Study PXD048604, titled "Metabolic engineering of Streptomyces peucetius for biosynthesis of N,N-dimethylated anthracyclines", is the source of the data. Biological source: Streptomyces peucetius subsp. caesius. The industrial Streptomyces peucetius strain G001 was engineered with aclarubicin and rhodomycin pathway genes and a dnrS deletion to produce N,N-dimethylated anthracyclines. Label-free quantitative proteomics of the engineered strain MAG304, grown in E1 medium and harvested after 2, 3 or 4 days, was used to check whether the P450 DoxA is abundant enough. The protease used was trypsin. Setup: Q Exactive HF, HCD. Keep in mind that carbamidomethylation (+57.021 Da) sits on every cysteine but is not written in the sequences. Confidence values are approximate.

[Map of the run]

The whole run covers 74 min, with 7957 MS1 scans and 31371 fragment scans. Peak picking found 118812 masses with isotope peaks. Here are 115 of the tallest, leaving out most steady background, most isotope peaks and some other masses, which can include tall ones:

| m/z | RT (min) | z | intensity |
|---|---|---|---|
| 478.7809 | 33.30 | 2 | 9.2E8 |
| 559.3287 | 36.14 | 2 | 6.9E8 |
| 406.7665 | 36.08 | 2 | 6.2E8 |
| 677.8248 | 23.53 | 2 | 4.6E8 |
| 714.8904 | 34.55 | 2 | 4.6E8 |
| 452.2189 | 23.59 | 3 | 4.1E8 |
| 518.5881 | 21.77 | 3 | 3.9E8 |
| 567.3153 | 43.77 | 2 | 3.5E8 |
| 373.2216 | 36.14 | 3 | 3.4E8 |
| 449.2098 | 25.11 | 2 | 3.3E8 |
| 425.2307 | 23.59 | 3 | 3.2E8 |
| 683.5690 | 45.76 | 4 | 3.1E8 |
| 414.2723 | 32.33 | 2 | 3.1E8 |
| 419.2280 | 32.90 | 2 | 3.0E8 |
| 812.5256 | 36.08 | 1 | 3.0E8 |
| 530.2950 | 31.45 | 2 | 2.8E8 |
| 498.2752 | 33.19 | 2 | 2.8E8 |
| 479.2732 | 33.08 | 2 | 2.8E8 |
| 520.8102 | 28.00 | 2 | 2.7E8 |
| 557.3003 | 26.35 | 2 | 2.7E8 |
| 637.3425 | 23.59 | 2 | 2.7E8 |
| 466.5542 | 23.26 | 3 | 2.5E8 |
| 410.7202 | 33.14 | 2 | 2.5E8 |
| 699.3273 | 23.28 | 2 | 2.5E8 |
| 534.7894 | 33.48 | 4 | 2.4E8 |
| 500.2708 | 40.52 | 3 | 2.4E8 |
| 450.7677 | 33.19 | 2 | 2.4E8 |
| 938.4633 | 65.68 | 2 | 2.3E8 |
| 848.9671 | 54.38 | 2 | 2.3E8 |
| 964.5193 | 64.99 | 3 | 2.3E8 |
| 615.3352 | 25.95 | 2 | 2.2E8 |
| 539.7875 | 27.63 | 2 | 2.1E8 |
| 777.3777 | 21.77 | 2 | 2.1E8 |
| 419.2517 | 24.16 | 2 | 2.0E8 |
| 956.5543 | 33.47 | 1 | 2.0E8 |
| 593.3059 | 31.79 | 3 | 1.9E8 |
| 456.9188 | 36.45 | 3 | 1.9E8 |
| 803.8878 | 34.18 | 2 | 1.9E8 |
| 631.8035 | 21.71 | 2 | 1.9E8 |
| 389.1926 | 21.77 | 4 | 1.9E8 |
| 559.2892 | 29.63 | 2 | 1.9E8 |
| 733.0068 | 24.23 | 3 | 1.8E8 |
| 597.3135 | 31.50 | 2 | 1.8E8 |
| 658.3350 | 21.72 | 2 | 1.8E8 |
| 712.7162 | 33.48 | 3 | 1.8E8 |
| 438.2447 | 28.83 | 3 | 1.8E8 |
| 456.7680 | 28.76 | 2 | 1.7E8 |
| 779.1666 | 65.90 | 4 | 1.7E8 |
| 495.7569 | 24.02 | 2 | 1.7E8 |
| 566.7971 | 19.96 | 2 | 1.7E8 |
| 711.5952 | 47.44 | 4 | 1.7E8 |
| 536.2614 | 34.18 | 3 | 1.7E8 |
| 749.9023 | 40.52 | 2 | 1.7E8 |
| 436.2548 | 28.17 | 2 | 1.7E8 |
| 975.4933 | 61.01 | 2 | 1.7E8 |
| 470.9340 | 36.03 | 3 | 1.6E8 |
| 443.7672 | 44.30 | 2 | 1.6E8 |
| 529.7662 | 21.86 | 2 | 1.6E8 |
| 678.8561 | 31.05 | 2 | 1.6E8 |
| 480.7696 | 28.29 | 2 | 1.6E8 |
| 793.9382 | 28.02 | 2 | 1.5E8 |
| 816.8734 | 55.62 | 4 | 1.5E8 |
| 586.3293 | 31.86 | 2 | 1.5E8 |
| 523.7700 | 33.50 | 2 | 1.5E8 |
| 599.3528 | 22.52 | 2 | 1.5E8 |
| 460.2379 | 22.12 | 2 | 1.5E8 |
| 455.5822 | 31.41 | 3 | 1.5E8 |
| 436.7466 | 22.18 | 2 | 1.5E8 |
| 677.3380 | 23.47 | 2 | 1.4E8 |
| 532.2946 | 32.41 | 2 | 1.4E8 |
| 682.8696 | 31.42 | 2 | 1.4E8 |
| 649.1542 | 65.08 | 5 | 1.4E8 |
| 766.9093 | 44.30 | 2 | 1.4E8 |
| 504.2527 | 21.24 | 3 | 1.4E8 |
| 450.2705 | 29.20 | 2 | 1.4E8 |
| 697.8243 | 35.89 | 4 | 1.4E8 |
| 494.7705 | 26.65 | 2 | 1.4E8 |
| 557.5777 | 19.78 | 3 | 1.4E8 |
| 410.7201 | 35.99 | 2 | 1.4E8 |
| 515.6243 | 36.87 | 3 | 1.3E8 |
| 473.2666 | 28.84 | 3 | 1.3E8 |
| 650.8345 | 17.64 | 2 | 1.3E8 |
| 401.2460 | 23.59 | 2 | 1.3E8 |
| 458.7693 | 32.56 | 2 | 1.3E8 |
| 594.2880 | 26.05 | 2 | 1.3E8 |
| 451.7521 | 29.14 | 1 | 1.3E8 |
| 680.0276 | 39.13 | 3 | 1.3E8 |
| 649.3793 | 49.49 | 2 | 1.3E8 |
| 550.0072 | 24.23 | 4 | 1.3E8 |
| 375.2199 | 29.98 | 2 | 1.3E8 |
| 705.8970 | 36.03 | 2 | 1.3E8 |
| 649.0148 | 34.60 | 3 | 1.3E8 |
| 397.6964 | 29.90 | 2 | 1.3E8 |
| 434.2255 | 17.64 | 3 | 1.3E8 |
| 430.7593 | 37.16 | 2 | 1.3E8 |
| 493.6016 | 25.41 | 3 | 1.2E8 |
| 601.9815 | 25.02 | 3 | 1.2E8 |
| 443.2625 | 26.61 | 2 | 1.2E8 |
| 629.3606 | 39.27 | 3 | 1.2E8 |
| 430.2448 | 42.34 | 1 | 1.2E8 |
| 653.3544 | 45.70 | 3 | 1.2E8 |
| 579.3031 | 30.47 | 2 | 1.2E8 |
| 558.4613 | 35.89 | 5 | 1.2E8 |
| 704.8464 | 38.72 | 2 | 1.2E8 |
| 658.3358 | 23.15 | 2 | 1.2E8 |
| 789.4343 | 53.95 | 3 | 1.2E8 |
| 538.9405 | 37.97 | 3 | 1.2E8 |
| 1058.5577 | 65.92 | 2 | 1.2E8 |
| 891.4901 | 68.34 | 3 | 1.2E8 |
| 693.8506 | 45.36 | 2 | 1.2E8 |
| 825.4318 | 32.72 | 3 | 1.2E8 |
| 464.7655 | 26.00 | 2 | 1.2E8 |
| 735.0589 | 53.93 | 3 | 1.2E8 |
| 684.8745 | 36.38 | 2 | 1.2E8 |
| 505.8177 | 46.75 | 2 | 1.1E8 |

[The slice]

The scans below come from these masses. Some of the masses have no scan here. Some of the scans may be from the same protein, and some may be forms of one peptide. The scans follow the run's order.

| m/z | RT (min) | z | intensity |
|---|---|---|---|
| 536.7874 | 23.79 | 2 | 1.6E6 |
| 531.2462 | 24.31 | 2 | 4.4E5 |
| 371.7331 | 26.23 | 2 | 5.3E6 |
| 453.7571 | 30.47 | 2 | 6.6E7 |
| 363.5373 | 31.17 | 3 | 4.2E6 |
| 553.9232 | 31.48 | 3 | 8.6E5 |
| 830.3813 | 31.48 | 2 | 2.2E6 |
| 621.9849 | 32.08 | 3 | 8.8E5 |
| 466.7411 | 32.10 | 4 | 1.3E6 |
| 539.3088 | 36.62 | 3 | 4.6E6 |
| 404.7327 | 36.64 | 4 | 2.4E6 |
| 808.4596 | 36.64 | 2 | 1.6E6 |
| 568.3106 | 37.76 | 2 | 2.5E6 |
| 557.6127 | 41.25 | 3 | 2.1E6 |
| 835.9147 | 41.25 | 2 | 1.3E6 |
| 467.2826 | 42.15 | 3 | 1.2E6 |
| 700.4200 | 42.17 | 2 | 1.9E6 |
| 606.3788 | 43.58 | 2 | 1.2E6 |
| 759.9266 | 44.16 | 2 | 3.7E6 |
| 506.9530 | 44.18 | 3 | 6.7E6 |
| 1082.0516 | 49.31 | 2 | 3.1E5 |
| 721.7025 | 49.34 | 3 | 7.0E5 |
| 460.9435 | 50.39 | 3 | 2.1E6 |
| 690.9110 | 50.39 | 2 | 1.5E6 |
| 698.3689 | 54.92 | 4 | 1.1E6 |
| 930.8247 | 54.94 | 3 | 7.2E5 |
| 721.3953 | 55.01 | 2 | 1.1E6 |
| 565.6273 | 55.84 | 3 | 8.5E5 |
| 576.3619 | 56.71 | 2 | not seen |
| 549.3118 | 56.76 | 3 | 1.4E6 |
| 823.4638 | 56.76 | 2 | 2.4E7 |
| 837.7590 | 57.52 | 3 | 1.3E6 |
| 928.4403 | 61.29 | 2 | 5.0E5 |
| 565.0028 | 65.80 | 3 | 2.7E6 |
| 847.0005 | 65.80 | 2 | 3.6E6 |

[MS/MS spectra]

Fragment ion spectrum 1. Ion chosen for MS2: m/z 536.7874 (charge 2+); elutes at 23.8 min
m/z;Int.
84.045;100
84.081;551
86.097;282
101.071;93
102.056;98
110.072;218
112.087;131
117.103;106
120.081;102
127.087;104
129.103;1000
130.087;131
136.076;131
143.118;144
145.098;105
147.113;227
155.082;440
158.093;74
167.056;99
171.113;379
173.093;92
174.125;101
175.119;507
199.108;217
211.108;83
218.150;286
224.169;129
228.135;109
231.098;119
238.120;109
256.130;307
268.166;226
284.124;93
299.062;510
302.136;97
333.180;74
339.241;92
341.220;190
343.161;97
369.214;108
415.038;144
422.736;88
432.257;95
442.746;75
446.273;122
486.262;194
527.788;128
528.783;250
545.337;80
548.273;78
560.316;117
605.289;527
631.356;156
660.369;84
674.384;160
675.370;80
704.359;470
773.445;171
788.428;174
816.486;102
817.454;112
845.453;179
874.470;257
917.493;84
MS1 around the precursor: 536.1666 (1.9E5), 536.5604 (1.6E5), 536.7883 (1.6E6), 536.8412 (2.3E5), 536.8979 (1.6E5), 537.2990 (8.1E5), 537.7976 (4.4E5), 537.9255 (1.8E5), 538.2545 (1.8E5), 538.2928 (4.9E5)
Peptide: TPGLVGSQDAK - high
From: Helicase C-terminal domain-containing protein (OGH68_16225, A0ABY6IHR4)
Fragment ions: 84.05: immonium Q-NH3 | 84.08: immonium K-NH3 | 86.10: immonium L/I | 101.07: immonium Q | 129.10: y1-H2O | 130.09: y1-NH3 | 147.11: y1 | 171.11: a2 | 199.11: b2 | 218.15: y2 | 228.14: a3 | 238.12: b3-H2O | 256.13: b3 | 268.17: PGL internal | 333.18: y3 | 341.22: a4 | 369.21: b4 | 486.26: y10++ | 527.79: prec-H2O++ | 548.27: y5 | 605.29: y6 | 704.36: y7 | 817.45: y8 | 874.47: y9

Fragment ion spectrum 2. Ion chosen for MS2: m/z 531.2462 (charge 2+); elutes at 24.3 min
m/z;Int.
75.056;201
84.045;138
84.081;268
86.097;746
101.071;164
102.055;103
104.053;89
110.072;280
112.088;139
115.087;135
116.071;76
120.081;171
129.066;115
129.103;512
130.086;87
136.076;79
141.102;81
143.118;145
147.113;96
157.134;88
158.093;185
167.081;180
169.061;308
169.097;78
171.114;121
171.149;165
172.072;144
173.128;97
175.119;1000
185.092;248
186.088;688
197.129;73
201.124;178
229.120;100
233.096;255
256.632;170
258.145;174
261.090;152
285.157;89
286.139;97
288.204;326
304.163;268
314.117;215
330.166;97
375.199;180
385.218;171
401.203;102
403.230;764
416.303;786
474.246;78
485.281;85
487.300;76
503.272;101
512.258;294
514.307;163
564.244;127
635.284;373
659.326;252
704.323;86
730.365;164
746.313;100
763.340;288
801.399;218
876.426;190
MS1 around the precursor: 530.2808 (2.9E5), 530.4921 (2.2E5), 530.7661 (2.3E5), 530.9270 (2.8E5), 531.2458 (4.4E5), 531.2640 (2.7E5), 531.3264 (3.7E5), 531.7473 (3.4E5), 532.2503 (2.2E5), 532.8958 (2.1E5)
Peptide: EMAAFHAER - high
Fragment ions: 84.05: immonium E-H2O | 102.06: a1 | 104.05: immonium M | 110.07: immonium H | 112.09: immonium R-NH3 | 120.08: immonium F | 158.09: y1-NH3 | 175.12: y1 | 233.10: a2 | 256.63: y4++ | 261.09: b2 | 304.16: y2 | 314.12: b3-H2O | 330.17: y5++ | 375.20: y3 | 401.20: y7++ | 512.26: y4 | 659.33: y5 | 730.37: y6 | 801.40: y7
Likely co-fragmented peptide: GQIQAMEER, charge 2, m/z 531.26; its peaks: 186.09: b2 | 564.24: y4 | 635.28: y5 | 763.34: y6 | 876.43: y7

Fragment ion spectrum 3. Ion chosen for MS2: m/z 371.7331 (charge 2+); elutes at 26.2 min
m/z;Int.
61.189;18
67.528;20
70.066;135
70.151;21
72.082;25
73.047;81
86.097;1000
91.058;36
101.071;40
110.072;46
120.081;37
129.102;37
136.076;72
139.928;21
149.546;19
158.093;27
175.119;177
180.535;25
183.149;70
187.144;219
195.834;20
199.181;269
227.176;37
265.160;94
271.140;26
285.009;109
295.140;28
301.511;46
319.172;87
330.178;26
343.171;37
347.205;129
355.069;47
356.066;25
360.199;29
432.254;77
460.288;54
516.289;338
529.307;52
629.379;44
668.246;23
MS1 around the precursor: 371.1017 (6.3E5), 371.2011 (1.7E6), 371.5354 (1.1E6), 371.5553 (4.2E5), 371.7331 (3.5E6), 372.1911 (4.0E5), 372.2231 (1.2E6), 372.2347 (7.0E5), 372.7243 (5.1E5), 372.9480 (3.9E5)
Peptide: IIGVNAR - low
From: Indole-3-glycerol phosphate synthase (trpC, A0ABY6I6V4), if the peptide is right
Fragment ions: 72.08: immonium V | 86.10: immonium L/I | 158.09: y1-NH3 | 175.12: y1 | 199.18: a2 | 227.18: b2 | 271.14: GVN internal | 343.17: y3-NH3 | 360.20: y3 | 516.29: y5 | 629.38: y6

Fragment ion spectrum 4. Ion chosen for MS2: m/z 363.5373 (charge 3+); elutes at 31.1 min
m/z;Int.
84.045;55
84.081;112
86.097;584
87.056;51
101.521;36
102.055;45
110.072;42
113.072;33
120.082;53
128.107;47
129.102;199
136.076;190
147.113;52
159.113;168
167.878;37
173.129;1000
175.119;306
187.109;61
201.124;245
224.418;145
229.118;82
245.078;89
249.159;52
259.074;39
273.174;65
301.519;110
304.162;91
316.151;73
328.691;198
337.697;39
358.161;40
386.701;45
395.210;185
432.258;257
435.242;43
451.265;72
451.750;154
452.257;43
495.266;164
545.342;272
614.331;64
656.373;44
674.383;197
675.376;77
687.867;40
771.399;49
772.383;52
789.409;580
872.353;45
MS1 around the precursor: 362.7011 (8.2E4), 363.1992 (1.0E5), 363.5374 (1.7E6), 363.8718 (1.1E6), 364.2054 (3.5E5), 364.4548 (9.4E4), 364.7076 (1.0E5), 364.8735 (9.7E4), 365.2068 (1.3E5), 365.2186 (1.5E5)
Peptide: VSLDELKER - high
From: Indole-3-glycerol phosphate synthase (trpC, A0ABY6I6V4)
Fragment ions: 84.05: immonium E-H2O | 84.08: immonium K-NH3 | 86.10: immonium L/I | 102.06: immonium E | 159.11: a2 | 173.13: SL-CO internal | 175.12: y1 | 187.11: b2 | 201.12: SL internal | 229.12: LD internal | 245.08: DE internal | 273.17: y4++ | 304.16: y2 | 316.15: SLD internal | 328.69: y5-H2O++ | 337.70: y5++ | 358.16: LDE internal | 386.70: y6-NH3++ | 395.21: y6++ | 432.26: y3 | 451.75: y7++ | 495.27: y8++ | 545.34: y4 | 656.37: y5-H2O | 674.38: y5 | 771.40: y6-H2O | 772.38: y6-NH3 | 789.41: y6

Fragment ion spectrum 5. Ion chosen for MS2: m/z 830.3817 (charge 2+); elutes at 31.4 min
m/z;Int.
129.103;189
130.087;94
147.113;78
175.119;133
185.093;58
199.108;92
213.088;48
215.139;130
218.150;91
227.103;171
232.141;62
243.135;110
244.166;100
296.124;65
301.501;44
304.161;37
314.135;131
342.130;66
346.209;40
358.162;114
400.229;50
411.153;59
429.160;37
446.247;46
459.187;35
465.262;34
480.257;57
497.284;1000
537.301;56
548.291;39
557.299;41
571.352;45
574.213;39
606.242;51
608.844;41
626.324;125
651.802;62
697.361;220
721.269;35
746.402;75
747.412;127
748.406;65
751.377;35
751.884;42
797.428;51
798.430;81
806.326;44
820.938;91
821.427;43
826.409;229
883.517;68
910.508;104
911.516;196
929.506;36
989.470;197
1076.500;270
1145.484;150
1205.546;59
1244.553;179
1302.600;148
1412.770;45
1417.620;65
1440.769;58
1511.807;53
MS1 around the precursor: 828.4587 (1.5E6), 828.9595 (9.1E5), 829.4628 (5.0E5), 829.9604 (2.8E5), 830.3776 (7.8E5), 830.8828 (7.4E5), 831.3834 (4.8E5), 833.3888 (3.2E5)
Peptide: LEDPESYEAEPPAGR - high
Fragment ions: 175.12: y1 | 185.09: DP-CO internal | 199.11: PE-CO internal | 213.09: DP internal | 215.14: a2 | 227.10: PE internal | 232.14: y2 | 243.14: b2 | 296.12: PES-H2O internal | 314.14: PES internal | 342.13: EDP internal | 358.16: b3 | 400.23: y4 | 429.16: DPES internal | 480.26: y5-NH3 | 497.28: y5 | 606.24: PESYE internal | 626.32: y6 | 651.80: y12++ | 697.36: y7 | 826.41: y8 | 989.47: y9 | 1076.50: y10 | 1205.55: y11 | 1302.60: y12 | 1417.62: y13

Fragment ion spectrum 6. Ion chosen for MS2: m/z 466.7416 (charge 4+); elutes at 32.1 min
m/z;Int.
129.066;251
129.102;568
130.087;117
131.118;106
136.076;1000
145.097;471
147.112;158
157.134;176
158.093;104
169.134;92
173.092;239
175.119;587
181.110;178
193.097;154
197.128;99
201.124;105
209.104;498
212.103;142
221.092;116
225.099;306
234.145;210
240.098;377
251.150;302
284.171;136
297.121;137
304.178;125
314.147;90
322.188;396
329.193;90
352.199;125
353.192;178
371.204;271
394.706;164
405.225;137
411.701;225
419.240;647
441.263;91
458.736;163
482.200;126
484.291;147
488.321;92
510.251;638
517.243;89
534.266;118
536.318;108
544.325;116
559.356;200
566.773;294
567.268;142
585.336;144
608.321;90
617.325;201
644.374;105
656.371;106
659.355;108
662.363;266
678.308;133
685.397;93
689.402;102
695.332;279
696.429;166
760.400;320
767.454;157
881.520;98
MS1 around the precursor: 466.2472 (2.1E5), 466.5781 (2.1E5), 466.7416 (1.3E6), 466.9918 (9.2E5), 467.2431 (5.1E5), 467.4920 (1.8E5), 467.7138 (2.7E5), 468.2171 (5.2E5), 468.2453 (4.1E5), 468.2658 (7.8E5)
Peptide: HALTLHDQTDFTLHSK - high
From: Diacylglycerol kinase family protein (OGH68_24515, A0ABY6IBD7)
Fragment ions: 129.10: y1-H2O | 130.09: y1-NH3 | 147.11: y1 | 181.11: a2 | 209.10: b2 | 234.15: y2 | 304.18: b3-H2O | 322.19: b3 | 352.20: TLH internal | 353.19: y3-H2O | 371.20: y3 | 394.71: b7++ | 405.23: b4-H2O | 458.74: b8++ | 482.20: HDQT internal | 484.29: y4 | 536.32: b5 | 566.77: b10++ | 585.34: y5

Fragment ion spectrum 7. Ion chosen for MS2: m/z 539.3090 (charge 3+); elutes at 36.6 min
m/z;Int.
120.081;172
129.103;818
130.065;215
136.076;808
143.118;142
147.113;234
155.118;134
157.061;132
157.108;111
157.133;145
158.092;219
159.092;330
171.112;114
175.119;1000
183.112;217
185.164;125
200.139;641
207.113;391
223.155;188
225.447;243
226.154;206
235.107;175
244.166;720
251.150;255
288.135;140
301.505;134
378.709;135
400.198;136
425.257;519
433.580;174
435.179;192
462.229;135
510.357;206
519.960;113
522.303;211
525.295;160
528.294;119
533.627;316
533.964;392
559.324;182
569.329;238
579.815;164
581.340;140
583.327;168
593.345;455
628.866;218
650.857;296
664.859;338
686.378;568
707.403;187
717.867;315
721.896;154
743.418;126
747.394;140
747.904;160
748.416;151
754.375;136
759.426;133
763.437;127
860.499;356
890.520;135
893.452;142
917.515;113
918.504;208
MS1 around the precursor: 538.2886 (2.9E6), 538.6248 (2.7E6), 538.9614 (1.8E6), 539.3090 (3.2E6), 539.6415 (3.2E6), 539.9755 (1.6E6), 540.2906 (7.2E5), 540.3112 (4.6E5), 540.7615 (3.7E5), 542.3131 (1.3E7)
Peptide: NIDRTRPGLAAYLR - high
Fragment ions: 136.08: immonium Y | 157.11: y1-H2O | 158.09: y1-NH3 | 175.12: y1 | 200.14: a2 | 378.71: b6++ | 425.26: y11+++ | 522.30: y4 | 533.63: prec-NH3+++ | 533.96: prec-NH3+++ 13C | 559.32: y10++ | 583.33: b11++ | 593.35: y5 | 628.87: y11-NH3++ | 664.86: b12++ | 686.38: y12-NH3++ | 763.44: y7 | 860.50: y8 | 893.45: b8-NH3

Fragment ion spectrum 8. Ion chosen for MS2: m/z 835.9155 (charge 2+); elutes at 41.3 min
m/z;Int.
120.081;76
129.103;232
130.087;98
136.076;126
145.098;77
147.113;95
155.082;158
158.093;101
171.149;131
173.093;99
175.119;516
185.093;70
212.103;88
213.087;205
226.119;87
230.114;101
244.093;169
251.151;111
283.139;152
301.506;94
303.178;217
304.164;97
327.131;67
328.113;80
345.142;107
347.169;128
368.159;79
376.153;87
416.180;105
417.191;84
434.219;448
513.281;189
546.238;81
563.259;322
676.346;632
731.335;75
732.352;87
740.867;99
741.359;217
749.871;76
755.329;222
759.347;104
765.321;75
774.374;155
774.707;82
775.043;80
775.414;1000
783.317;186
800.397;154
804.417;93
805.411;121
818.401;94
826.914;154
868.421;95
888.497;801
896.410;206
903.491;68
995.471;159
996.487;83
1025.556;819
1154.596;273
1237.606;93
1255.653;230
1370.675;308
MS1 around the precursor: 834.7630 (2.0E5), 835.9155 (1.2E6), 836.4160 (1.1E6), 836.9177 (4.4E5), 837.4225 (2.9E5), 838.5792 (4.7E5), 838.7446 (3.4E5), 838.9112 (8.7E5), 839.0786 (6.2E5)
Peptide: ATQDTEHLVLEMGAR - high
Fragment ions: 145.10: a2 | 155.08: b2-H2O | 158.09: y1-NH3 | 173.09: b2 | 175.12: y1 | 212.10: TQ-H2O internal | 230.11: TQ internal | 244.09: QD internal | 251.15: HL internal | 283.14: b3-H2O | 303.18: y3 | 327.13: TQD-H2O internal | 345.14: TQD internal | 368.16: TEH internal | 416.18: b4 | 417.19: y4-NH3 | 434.22: y4 | 513.28: y9++ | 546.24: y5-NH3 | 563.26: y5 | 676.35: y6 | 740.87: y13-H2O++ | 741.36: y13-NH3++ | 749.87: y13++ | 755.33: a7 | 765.32: b7-H2O | 775.41: y7 | 783.32: b7 | 800.40: y14++ | 826.91: prec-H2O++ | 868.42: a8 | 888.50: y8 | 896.41: b8 | 995.47: b9 | 1025.56: y9 | 1154.60: y10 | 1237.61: b11 | 1255.65: y11 | 1370.68: y12

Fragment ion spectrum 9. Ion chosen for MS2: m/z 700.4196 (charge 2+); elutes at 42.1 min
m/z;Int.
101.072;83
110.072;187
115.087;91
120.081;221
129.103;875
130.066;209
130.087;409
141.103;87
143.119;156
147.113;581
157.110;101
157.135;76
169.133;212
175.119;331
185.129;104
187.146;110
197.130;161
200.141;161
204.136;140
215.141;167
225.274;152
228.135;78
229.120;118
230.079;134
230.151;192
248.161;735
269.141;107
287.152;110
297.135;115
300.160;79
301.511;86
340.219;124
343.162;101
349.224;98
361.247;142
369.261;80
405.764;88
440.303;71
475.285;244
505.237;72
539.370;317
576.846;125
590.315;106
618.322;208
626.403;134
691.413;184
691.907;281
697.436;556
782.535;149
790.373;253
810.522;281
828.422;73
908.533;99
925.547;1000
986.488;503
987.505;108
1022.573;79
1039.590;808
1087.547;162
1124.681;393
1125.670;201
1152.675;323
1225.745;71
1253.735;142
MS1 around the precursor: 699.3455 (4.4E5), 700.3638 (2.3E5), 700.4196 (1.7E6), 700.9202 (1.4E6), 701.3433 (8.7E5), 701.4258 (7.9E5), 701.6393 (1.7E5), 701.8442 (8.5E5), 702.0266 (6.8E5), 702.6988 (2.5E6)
Peptide: RVIAVSAIDNLTK - high
Fragment ions: 129.10: y1-H2O | 130.09: y1-NH3 | 147.11: y1 | 157.14: IA-CO internal | 185.13: IA internal | 187.15: LT-CO internal | 197.13: LT-H2O internal | 200.14: NL-CO internal | 215.14: LT internal | 228.14: NL internal | 229.12: ID internal | 230.08: DN internal | 230.15: y2-H2O | 248.16: y2 | 340.22: b7-H2O++ | 343.16: IDN internal | 349.22: b7++ | 361.25: y3 | 369.26: b3 | 405.76: b8++ | 440.30: b4 | 475.29: y4 | 539.37: b5 | 576.85: b11++ | 590.32: y5 | 626.40: b6 | 691.41: prec-H2O++ | 691.91: prec-NH3++ | 697.44: b7 | 810.52: b8 | 908.53: b9-NH3 | 925.55: b9 | 1022.57: b10-NH3 | 1039.59: b10 | 1124.68: a11 | 1152.68: b11 | 1253.74: b12

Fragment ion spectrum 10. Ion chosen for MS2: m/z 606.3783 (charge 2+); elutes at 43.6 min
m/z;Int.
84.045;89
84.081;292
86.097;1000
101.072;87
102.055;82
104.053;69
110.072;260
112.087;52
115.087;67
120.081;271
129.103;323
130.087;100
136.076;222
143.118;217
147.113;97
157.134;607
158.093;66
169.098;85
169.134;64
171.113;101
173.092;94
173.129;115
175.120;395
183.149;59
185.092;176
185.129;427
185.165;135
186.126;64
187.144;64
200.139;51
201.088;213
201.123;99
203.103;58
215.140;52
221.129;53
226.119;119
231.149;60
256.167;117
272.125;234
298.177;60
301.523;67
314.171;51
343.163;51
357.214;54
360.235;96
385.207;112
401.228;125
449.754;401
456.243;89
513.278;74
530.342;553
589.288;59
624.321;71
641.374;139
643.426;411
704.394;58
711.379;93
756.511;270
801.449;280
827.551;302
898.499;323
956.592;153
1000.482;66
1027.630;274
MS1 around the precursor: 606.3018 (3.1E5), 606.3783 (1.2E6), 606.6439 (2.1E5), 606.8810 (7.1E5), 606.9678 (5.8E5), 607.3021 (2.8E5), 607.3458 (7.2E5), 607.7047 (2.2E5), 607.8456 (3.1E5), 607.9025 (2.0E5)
Peptide: unknown

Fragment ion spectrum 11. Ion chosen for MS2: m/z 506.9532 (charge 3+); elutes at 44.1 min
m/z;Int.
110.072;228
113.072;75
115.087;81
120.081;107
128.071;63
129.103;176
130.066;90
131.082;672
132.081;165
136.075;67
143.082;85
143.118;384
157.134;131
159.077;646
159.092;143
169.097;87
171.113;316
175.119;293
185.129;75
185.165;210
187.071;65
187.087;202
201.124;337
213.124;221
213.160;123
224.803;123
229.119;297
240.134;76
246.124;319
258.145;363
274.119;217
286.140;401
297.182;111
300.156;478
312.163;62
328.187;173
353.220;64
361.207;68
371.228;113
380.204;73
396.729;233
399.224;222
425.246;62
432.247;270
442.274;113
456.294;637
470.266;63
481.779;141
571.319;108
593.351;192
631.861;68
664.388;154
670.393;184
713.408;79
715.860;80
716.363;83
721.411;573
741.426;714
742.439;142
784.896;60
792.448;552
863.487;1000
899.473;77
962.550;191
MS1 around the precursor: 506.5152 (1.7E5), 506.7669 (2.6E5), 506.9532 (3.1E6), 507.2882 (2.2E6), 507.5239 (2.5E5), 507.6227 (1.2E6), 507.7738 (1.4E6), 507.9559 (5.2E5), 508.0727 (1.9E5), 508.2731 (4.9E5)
Peptide: SAVADLVAAGAHPALR - high
From: Indole-3-glycerol phosphate synthase (trpC, A0ABY6I6V4)
Fragment ions: 110.07: immonium H | 115.09: AA-CO internal | 131.08: a2 | 143.08: AA internal | 143.12: AV-CO internal | 157.13: AL-CO internal | 159.08: b2 | 169.10: PA internal | 171.11: AV internal | 175.12: y1 | 185.13: AL internal | 185.17: LV-CO internal | 187.07: AD internal | 201.12: DL-CO internal | 213.16: LV internal | 229.12: DL internal | 240.13: b3-H2O | 258.15: b3 | 286.14: VAD internal | 297.18: y5++ | 300.16: ADL internal | 328.19: DLV internal | 361.21: y7++ | 396.73: y8++ | 399.22: VADL internal | 432.25: y9++ | 456.29: y4 | 481.78: y10++ | 593.35: y5 | 664.39: y6 | 721.41: y7 | 792.45: y8 | 863.49: y9 | 962.55: y10
Likely co-fragmented peptide: SWAVELGPR, charge 2, m/z 507.77; its peaks: 274.12: b2 | 442.27: y4 | 571.32: y5 | 670.39: y6 | 741.43: y7

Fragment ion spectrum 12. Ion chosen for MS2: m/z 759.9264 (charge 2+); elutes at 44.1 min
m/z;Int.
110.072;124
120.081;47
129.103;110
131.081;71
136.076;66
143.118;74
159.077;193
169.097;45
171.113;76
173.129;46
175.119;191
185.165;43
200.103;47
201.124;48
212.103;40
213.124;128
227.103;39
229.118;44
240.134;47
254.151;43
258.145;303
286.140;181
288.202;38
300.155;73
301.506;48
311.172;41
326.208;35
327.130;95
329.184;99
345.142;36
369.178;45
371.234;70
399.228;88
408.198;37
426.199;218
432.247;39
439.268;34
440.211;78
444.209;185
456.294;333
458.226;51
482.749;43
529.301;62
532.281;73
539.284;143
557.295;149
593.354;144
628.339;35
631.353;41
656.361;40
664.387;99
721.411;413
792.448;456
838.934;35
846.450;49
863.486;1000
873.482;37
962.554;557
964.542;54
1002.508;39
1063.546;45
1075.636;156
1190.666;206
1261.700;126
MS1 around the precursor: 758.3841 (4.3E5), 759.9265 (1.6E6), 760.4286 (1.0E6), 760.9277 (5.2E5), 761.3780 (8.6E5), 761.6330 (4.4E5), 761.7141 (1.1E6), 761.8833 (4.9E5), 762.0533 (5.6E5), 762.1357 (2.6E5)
The same neutral mass as scan 11, at another charge and at about the same time. The peaks in common include scan 11's y4, y5, y6, y7, y8, y9, y9++ and y10.
Peptide: SAVADLVAAGAHPALR - high
From: Indole-3-glycerol phosphate synthase (trpC, A0ABY6I6V4)
Fragment ions: 110.07: immonium H | 131.08: a2 | 143.12: AV-CO internal | 159.08: b2 | 169.10: PA internal | 171.11: AV internal | 175.12: y1 | 200.10: AAG internal | 201.12: DL-CO internal | 229.12: DL internal | 240.13: b3-H2O | 258.15: b3 | 286.14: VAD internal | 288.20: y2 | 300.16: ADL internal | 311.17: b4-H2O | 329.18: b4 | 399.23: VADL internal | 426.20: b5-H2O | 432.25: y9++ | 439.27: y4-NH3 | 444.21: b5 | 456.29: y4 | 529.30: a6 | 532.28: b12++ | 539.28: b6-H2O | 557.30: b6 | 593.35: y5 | 631.35: y13++ | 656.36: b7 | 664.39: y6 | 721.41: y7 | 792.45: y8 | 846.45: y9-NH3 | 863.49: y9 | 962.55: y10 | 1063.55: b12 | 1075.64: y11 | 1190.67: y12 | 1261.70: y13

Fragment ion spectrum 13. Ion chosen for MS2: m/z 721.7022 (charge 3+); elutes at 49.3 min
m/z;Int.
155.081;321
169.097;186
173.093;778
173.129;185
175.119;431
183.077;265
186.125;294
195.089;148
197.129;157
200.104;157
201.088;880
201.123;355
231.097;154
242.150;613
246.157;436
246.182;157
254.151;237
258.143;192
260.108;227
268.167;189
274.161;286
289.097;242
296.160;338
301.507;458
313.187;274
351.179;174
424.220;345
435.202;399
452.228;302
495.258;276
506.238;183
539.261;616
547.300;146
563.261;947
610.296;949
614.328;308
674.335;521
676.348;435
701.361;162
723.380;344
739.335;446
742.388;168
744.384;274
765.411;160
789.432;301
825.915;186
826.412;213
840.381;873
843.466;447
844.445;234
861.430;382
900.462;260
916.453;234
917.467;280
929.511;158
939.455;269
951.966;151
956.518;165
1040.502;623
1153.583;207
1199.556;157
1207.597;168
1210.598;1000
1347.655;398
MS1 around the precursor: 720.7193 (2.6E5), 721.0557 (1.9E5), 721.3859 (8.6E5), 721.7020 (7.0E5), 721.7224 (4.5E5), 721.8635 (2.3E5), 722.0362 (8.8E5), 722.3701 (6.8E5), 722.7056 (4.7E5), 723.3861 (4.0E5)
Peptide: EALQAFGVHGLTVTEASGYGR - high
Fragment ions: 173.09: a2 | 173.13: TV-CO internal | 175.12: y1 | 183.08: b2-H2O | 195.09: HG internal | 200.10: QA internal | 201.09: b2 | 201.12: TV internal | 231.10: TE internal | 242.15: LQ internal | 296.16: b3-H2O | 313.19: ALQ internal | 351.18: GVHG internal | 424.22: b4-H2O | 435.20: y4-NH3 | 452.23: y4 | 495.26: b5-H2O | 539.26: y5 | 610.30: y6 | 674.34: y13++ | 739.34: y7 | 825.92: y16++ | 826.41: y16++ 13C | 840.38: y8 | 861.43: y17++ | 916.45: y18-H2O++ | 939.46: y9 | 1040.50: y10 | 1153.58: y11 | 1207.60: b12-NH3 | 1210.60: y12 | 1347.66: y13

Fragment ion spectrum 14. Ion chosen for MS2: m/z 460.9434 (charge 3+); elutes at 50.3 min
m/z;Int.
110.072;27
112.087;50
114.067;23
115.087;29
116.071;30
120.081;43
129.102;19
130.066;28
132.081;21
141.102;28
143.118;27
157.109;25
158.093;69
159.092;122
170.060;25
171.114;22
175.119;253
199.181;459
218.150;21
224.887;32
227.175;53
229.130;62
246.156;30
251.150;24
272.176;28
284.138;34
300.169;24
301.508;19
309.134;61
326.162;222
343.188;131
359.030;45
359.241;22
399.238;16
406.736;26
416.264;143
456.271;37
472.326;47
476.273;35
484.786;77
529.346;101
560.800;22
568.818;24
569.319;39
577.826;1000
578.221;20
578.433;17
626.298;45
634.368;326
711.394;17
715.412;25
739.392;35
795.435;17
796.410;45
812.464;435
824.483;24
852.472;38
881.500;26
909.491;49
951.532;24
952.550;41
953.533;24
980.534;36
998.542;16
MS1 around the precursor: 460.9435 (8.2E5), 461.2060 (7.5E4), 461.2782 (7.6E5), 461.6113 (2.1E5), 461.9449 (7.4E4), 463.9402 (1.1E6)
Peptide: LLWRPGELGLAR - high
From: Cyclopropane-fatty-acyl-phospholipid synthase family protein (OGH68_14205, A0ABY6I692)
Fragment ions: 112.09: immonium R-NH3 | 143.12: LG-CO internal | 157.11: y1-H2O | 158.09: y1-NH3 | 159.09: immonium W | 171.11: LG internal | 175.12: y1 | 199.18: a2 | 227.18: b2 | 229.13: y2-NH3 | 246.16: y2 | 272.18: LW-CO internal | 300.17: LW internal | 343.19: WR internal | 359.24: y3 | 399.24: y4-NH3 | 406.74: y8++ | 416.26: y4 | 456.27: LWR internal | 476.27: y9-NH3++ | 484.79: y9++ | 529.35: y5 | 568.82: y10-H2O++ | 577.83: y10++ | 634.37: y11++ | 715.41: y7 | 795.44: y8-NH3 | 812.46: y8 | 824.48: a7 | 852.47: b7 | 951.53: y9-NH3

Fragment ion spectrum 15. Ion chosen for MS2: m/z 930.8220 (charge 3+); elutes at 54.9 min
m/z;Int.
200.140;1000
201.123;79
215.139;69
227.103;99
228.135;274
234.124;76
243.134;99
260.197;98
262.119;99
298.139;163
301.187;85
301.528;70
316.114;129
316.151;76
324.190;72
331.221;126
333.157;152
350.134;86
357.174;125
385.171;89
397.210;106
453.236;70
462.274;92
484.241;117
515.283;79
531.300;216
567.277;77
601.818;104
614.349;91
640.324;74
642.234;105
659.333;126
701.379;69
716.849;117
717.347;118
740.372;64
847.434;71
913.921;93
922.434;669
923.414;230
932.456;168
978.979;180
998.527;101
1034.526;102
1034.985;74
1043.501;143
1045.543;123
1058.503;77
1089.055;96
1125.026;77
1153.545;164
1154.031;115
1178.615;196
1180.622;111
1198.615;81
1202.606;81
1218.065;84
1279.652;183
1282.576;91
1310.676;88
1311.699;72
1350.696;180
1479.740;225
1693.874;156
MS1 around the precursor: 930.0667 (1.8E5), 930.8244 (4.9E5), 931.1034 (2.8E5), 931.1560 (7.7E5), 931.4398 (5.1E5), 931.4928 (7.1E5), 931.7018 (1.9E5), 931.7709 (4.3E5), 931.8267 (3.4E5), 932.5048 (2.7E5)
Peptide: AKTVDVSPEAVTIEATGSSDKLEAMLK - high
From: Acetolactate synthase small subunit (ilvN, A0ABY6ICI3)
Fragment ions: 200.14: b2 | 260.20: y2 | 298.14: PEA internal | 301.19: b3 | 316.15: TVD internal | 385.17: SPEA internal | 397.21: PEAV internal | 462.27: y4 | 515.28: b5 | 614.35: b6 | 640.32: y12++ | 701.38: b7 | 740.37: y14++ | 847.43: y16++ | 998.53: b10 | 1045.54: y20++ | 1089.06: y21++ | 1178.62: y11 | 1180.62: b12-H2O | 1198.62: b12 | 1279.65: y12 | 1311.70: b13 | 1350.70: y13 | 1479.74: y14 | 1693.87: y16

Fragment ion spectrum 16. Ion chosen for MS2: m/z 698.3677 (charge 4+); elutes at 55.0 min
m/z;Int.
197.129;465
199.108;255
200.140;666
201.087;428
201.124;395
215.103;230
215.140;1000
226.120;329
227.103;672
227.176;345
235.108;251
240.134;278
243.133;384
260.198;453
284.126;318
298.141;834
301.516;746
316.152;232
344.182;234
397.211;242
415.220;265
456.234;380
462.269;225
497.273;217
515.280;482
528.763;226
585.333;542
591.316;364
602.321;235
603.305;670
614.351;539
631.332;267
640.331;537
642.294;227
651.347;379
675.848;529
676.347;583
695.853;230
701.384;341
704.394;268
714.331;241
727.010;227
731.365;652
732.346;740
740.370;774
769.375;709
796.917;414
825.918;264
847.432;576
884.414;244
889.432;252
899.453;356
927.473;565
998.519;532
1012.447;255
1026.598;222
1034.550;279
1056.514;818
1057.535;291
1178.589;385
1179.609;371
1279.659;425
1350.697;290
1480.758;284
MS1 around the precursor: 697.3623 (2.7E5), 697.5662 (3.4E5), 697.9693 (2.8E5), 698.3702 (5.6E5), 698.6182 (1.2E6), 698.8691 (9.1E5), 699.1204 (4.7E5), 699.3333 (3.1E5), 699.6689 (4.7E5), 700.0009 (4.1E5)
Same neutral mass as scan 15, at another charge and at about the same time. Recurring here: scan 15's y2, y4, y11, y12, y12++, y13, y14++ and y16++.
Peptide: AKTVDVSPEAVTIEATGSSDKLEAMLK - high
From: Acetolactate synthase small subunit (ilvN, A0ABY6ICI3)
Fragment ions: 200.14: b2 | 260.20: y2 | 298.14: PEA internal | 316.15: TVD internal | 344.18: TIE internal | 415.22: TVDV internal | 462.27: y4 | 497.27: b5-H2O | 515.28: b5 | 591.32: y5 | 614.35: b6 | 631.33: y12-H2O++ | 640.33: y12++ | 675.85: y13++ | 676.35: y13++ 13C | 701.38: b7 | 704.39: y6 | 731.37: y14-H2O++ | 740.37: y14++ | 796.92: y15++ | 847.43: y16++ | 927.47: b9 | 998.52: b10 | 1034.55: y9 | 1178.59: y11 | 1279.66: y12 | 1350.70: y13

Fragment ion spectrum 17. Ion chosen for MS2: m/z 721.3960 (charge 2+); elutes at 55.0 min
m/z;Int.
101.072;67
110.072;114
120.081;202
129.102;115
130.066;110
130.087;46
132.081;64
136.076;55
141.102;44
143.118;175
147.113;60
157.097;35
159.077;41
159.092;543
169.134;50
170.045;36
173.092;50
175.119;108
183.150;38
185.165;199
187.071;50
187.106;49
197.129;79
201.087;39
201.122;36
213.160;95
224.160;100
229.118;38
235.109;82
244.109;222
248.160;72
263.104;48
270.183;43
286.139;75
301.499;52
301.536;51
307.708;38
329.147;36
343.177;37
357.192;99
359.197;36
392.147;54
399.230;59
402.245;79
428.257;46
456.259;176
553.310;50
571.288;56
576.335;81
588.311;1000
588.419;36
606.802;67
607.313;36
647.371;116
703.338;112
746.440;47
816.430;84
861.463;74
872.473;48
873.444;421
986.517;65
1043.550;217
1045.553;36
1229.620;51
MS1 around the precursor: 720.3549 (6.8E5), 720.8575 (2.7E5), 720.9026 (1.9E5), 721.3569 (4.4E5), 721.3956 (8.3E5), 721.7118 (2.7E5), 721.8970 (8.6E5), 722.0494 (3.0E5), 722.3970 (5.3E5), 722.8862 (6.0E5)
Peptide: VLWGIGIDPNTTR - high
Fragment ions: 159.09: immonium W | 175.12: y1 | 185.17: a2 | 201.12: ID-CO internal | 213.16: b2 | 229.12: ID internal | 244.11: WG internal | 286.14: GID internal | 357.19: LWG internal | 456.26: b4 | 571.29: y5-NH3 | 588.31: y5 | 606.80: y11-NH3++ | 703.34: y6 | 873.44: y8 | 1043.55: y10 | 1229.62: y11

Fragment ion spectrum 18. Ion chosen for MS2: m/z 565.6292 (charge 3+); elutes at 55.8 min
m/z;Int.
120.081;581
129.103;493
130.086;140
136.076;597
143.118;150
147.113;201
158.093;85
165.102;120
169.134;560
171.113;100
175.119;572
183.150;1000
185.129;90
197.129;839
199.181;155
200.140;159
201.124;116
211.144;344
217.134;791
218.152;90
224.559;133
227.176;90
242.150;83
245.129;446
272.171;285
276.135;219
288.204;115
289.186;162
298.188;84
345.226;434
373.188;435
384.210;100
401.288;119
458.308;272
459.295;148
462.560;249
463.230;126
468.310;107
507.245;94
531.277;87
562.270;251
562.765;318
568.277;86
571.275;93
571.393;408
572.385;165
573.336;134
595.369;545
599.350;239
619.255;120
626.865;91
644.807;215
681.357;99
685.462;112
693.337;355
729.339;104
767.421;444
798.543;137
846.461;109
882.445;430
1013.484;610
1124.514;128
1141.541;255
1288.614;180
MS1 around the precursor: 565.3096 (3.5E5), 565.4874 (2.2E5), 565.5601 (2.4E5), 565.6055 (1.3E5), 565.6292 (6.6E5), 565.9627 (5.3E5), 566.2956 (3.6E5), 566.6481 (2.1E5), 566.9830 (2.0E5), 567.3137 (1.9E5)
Peptide: VPLPFQMDGDHLGLR - high
From: Diacylglycerol kinase family protein (OGH68_24515, A0ABY6IBD7)
Fragment ions: 120.08: immonium F | 143.12: LG-CO internal | 158.09: y1-NH3 | 169.13: a2 | 171.11: LG internal | 175.12: y1 | 183.15: PL-CO internal | 197.13: b2 | 211.14: PL internal | 217.13: PF-CO internal | 245.13: PF internal | 276.14: FQ internal | 288.20: y2 | 298.19: y5++ | 345.23: y3 | 373.19: PFQ internal | 384.21: y7++ | 458.31: y4 | 462.56: y12+++ | 507.25: y9++ | 562.27: y10-H2O++ | 562.77: y10-NH3++ | 571.28: y10++ | 595.37: y5 | 619.26: PFQMD internal | 644.81: y11++ | 693.34: y12++ | 767.42: y7 | 882.45: y8 | 1013.48: y9 | 1124.51: y10-NH3 | 1141.54: y10 | 1288.61: y11

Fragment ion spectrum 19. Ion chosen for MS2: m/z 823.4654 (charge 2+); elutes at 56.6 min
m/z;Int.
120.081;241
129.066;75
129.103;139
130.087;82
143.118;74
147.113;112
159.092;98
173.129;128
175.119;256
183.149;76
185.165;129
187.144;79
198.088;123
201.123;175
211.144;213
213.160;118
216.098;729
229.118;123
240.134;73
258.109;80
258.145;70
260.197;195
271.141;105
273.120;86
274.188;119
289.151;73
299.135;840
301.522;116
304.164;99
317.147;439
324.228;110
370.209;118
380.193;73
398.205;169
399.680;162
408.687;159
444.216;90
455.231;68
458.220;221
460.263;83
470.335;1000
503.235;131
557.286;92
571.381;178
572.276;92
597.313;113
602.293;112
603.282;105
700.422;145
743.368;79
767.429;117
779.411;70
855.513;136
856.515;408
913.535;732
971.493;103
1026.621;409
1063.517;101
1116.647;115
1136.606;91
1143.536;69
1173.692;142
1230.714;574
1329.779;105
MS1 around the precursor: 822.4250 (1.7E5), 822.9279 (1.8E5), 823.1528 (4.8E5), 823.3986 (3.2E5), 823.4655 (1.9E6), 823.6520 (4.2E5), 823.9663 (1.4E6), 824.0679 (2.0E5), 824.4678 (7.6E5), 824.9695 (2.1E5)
Peptide: TNTVGFIGGVETPLIK - high
Fragment ions: 120.08: immonium F | 129.10: y1-H2O | 130.09: y1-NH3 | 147.11: y1 | 173.13: TV-CO internal | 183.15: PL-CO internal | 198.09: b2-H2O | 201.12: TV internal | 211.14: PL internal | 216.10: b2 | 229.12: VE internal | 240.13: TVG-H2O internal | 258.15: TVG internal | 260.20: y2 | 289.15: a3 | 299.14: b3-H2O | 304.16: VGF internal | 317.15: b3 | 324.23: PLI internal | 398.21: b4-H2O | 455.23: b5-H2O | 470.34: y4 | 571.38: y5 | 602.29: b6-H2O | 603.28: b6-NH3 | 700.42: y6 | 856.52: y8 | 913.54: y9 | 1026.62: y10 | 1173.69: y11 | 1230.71: y12 | 1329.78: y13

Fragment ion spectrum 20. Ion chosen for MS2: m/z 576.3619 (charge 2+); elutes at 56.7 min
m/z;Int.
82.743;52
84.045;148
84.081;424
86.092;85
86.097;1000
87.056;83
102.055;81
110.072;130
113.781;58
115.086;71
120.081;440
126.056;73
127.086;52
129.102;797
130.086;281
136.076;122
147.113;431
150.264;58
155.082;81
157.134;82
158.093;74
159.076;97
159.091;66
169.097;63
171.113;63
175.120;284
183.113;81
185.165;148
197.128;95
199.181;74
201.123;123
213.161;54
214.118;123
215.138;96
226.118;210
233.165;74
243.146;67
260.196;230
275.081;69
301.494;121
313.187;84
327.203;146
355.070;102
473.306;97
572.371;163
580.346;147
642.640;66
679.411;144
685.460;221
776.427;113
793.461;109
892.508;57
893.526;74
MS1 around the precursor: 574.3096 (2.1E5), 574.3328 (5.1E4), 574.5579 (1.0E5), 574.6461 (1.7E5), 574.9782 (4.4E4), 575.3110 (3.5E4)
Peptide: (pyro)-QLNKLVNVLK - high
From: Acetolactate synthase small subunit (ilvN, A0ABY6ICI3)
Fragment ions: 84.05: a1 | 84.08: immonium K-NH3 | 86.10: immonium L/I | 87.06: immonium N | 129.10: y1-H2O | 130.09: y1-NH3 | 147.11: y1 | 197.13: a2 | 260.20: y2 | 313.19: VNV internal | 327.20: LVN internal | 473.31: y4 | 572.37: y5 | 580.35: b5 | 679.41: b6 | 685.46: y6 | 776.43: b7-NH3 | 793.46: b7 | 892.51: b8

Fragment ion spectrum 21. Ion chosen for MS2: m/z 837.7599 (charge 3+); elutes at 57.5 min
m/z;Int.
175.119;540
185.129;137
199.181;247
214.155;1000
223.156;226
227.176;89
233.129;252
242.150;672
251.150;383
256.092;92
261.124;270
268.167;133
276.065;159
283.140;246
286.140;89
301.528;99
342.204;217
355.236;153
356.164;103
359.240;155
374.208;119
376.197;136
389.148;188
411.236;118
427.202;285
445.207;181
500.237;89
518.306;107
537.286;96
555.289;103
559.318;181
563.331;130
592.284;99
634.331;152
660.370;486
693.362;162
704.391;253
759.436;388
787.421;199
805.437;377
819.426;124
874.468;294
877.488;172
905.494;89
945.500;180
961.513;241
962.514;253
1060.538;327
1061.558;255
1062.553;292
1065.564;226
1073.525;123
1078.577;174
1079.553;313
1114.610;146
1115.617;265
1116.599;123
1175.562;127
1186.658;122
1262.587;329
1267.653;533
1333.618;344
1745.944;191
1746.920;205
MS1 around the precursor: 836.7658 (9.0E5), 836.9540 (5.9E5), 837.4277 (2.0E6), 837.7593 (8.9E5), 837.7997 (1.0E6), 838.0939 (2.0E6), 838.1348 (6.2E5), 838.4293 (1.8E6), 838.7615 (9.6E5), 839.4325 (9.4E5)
Peptide: HLPVAWTPYLASDDADVTAEAIR - high
Fragment ions: 175.12: y1 | 223.16: a2 | 251.15: b2 | 268.17: PVA internal | 286.14: ADV internal | 359.24: y3 | 374.21: PYL internal | 518.31: b5 | 555.29: PVAWT internal | 559.32: y5 | 660.37: y6 | 704.39: b6 | 759.44: y7 | 787.42: b7-H2O | 805.44: b7 | 874.47: y8 | 945.50: y9 | 1060.54: y10 | 1065.56: b9 | 1073.53: y20-H2O++ | 1175.56: y11 | 1262.59: y12 | 1333.62: y13

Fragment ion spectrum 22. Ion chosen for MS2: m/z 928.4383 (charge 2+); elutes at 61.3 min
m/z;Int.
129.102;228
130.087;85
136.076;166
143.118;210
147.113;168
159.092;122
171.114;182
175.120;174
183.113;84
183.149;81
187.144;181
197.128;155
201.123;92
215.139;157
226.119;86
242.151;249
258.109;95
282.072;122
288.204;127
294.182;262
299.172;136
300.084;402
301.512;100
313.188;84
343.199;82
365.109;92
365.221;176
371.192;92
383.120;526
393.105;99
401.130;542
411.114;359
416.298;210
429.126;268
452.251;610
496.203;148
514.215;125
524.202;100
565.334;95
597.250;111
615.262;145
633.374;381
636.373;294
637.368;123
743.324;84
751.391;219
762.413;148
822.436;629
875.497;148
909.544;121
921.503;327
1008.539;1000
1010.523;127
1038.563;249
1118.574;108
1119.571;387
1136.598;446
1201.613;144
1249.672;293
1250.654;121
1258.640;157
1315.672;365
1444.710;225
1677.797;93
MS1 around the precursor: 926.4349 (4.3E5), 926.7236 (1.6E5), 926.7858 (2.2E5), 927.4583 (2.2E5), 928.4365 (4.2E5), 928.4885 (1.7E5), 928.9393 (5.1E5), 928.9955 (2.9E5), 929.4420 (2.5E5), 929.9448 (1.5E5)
Peptide: not identified
A peptide near this m/z would explain some peaks: AVAGLEGGYYIEPTIFR, charge 2, m/z 928.48; its peaks: 171.11: b2 | 175.12: y1 | 242.15: b3 | 299.17: b4 | 633.37: y5 | 762.41: y6 | 875.50: y7 | 1038.56: y8 | 1258.64: y10 | 1315.67: y11 | 1444.71: y12

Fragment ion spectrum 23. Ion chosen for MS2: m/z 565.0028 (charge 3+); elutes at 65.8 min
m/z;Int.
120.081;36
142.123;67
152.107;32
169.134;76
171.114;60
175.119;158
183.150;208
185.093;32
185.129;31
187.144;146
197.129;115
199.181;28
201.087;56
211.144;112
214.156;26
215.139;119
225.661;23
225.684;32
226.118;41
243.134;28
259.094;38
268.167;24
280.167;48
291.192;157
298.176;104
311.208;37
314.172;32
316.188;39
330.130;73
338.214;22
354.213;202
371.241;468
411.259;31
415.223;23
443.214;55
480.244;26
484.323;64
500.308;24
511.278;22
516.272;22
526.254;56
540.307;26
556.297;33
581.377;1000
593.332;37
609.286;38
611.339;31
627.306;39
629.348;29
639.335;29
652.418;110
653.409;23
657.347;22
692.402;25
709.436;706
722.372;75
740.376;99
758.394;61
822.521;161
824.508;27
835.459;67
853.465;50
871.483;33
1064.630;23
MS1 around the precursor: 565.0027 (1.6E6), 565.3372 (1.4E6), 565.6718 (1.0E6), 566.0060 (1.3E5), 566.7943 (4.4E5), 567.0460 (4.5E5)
Peptide: LTTLAEELLGAPLPVR - high
From: Cyclopropane-fatty-acyl-phospholipid synthase family protein (OGH68_14205, A0ABY6I692)
Fragment ions: 171.11: LG internal | 175.12: y1 | 183.15: PL-CO internal | 185.13: LA internal | 187.14: a2 | 197.13: b2-H2O | 201.09: AE internal | 211.14: PL internal | 215.14: b2 | 226.12: GAP internal | 243.13: EL internal | 259.09: EE internal | 291.19: y5++ | 298.18: b3-H2O | 314.17: LAE internal | 316.19: b3 | 330.13: AEE internal | 354.21: y3-NH3 | 371.24: y3 | 411.26: b4-H2O | 443.21: LAEE internal | 484.32: y4 | 500.31: b5 | 581.38: y5 | 611.34: b6-H2O | 629.35: b6 | 652.42: y6 | 709.44: y7 | 740.38: b7-H2O | 758.39: b7 | 822.52: y8 | 853.47: b8-H2O | 871.48: b8

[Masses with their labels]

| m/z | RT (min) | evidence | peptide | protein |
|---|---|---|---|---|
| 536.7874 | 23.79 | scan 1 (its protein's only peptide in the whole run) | TPGLVGSQDAK | Helicase C-terminal domain-containing protein (A0ABY6IHR4) (rests on one peptide) |
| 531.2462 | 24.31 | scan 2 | EMAAFHAER | - |
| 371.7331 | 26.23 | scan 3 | IIGVNAR (uncertain) | trpC, if the peptide is right |
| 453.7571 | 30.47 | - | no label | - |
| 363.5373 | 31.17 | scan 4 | VSLDELKER | trpC |
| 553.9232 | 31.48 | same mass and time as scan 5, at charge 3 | LEDPESYEAEPPAGR | - |
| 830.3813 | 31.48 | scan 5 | LEDPESYEAEPPAGR | - |
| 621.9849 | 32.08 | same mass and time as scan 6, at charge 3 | HALTLHDQTDFTLHSK | Diacylglycerol kinase family protein (A0ABY6IBD7) |
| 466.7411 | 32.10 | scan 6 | HALTLHDQTDFTLHSK | Diacylglycerol kinase family protein (A0ABY6IBD7) |
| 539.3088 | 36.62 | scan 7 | NIDRTRPGLAAYLR | - |
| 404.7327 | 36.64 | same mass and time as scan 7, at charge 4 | NIDRTRPGLAAYLR | - |
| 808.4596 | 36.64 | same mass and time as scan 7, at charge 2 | NIDRTRPGLAAYLR | - |
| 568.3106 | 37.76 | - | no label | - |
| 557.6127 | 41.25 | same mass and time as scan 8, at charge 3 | ATQDTEHLVLEMGAR | - |
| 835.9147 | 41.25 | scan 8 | ATQDTEHLVLEMGAR | - |
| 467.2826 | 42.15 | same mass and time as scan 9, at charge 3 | RVIAVSAIDNLTK | - |
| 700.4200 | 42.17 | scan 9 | RVIAVSAIDNLTK | - |
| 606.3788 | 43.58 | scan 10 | no label | - |
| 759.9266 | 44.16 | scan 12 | SAVADLVAAGAHPALR | trpC |
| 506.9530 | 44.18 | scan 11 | SAVADLVAAGAHPALR | trpC |
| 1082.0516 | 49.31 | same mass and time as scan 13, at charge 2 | EALQAFGVHGLTVTEASGYGR | - |
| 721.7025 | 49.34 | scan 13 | EALQAFGVHGLTVTEASGYGR | - |
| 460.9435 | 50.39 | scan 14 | LLWRPGELGLAR | Cyclopropane-fatty-acyl-phospholipid synthase family protein (A0ABY6I692) |
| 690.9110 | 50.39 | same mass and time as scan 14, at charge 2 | LLWRPGELGLAR | Cyclopropane-fatty-acyl-phospholipid synthase family protein (A0ABY6I692) |
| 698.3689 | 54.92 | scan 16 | AKTVDVSPEAVTIEATGSSDKLEAMLK | ilvN |
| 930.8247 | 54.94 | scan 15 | AKTVDVSPEAVTIEATGSSDKLEAMLK | ilvN |
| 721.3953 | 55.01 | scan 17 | VLWGIGIDPNTTR | - |
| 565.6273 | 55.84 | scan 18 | VPLPFQMDGDHLGLR | Diacylglycerol kinase family protein (A0ABY6IBD7) |
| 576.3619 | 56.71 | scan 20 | (pyro)-QLNKLVNVLK | ilvN |
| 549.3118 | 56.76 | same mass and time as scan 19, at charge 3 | TNTVGFIGGVETPLIK | - |
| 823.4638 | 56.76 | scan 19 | TNTVGFIGGVETPLIK | - |
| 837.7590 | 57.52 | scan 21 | HLPVAWTPYLASDDADVTAEAIR | - |
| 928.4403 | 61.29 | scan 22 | no label | - |
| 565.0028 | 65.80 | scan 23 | LTTLAEELLGAPLPVR | Cyclopropane-fatty-acyl-phospholipid synthase family protein (A0ABY6I692) |
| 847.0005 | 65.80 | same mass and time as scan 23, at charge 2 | LTTLAEELLGAPLPVR | Cyclopropane-fatty-acyl-phospholipid synthase family protein (A0ABY6I692) |

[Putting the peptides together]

- Scans 4, 11 and 12: 2 peptides of Indole-3-glycerol phosphate synthase (trpC, A0ABY6I6V4). These scans cover residues 22-30 and 250-265 of its 269 residues. Scan 3 may belong here too.
- Scans 6 and 18: 2 peptides of Diacylglycerol kinase family protein (OGH68_24515, A0ABY6IBD7). These scans cover residues 276-306 of its 322 residues.
- Scans 14 and 23: 2 peptides of Cyclopropane-fatty-acyl-phospholipid synthase family protein (OGH68_14205, A0ABY6I692). These scans cover residues 8-23 and 51-62 of its 429 residues.
- Scans 15, 16 and 20: 2 peptides of Acetolactate synthase small subunit (ilvN, A0ABY6ICI3). These scans cover residues 64-73 and 111-137 of its 174 residues.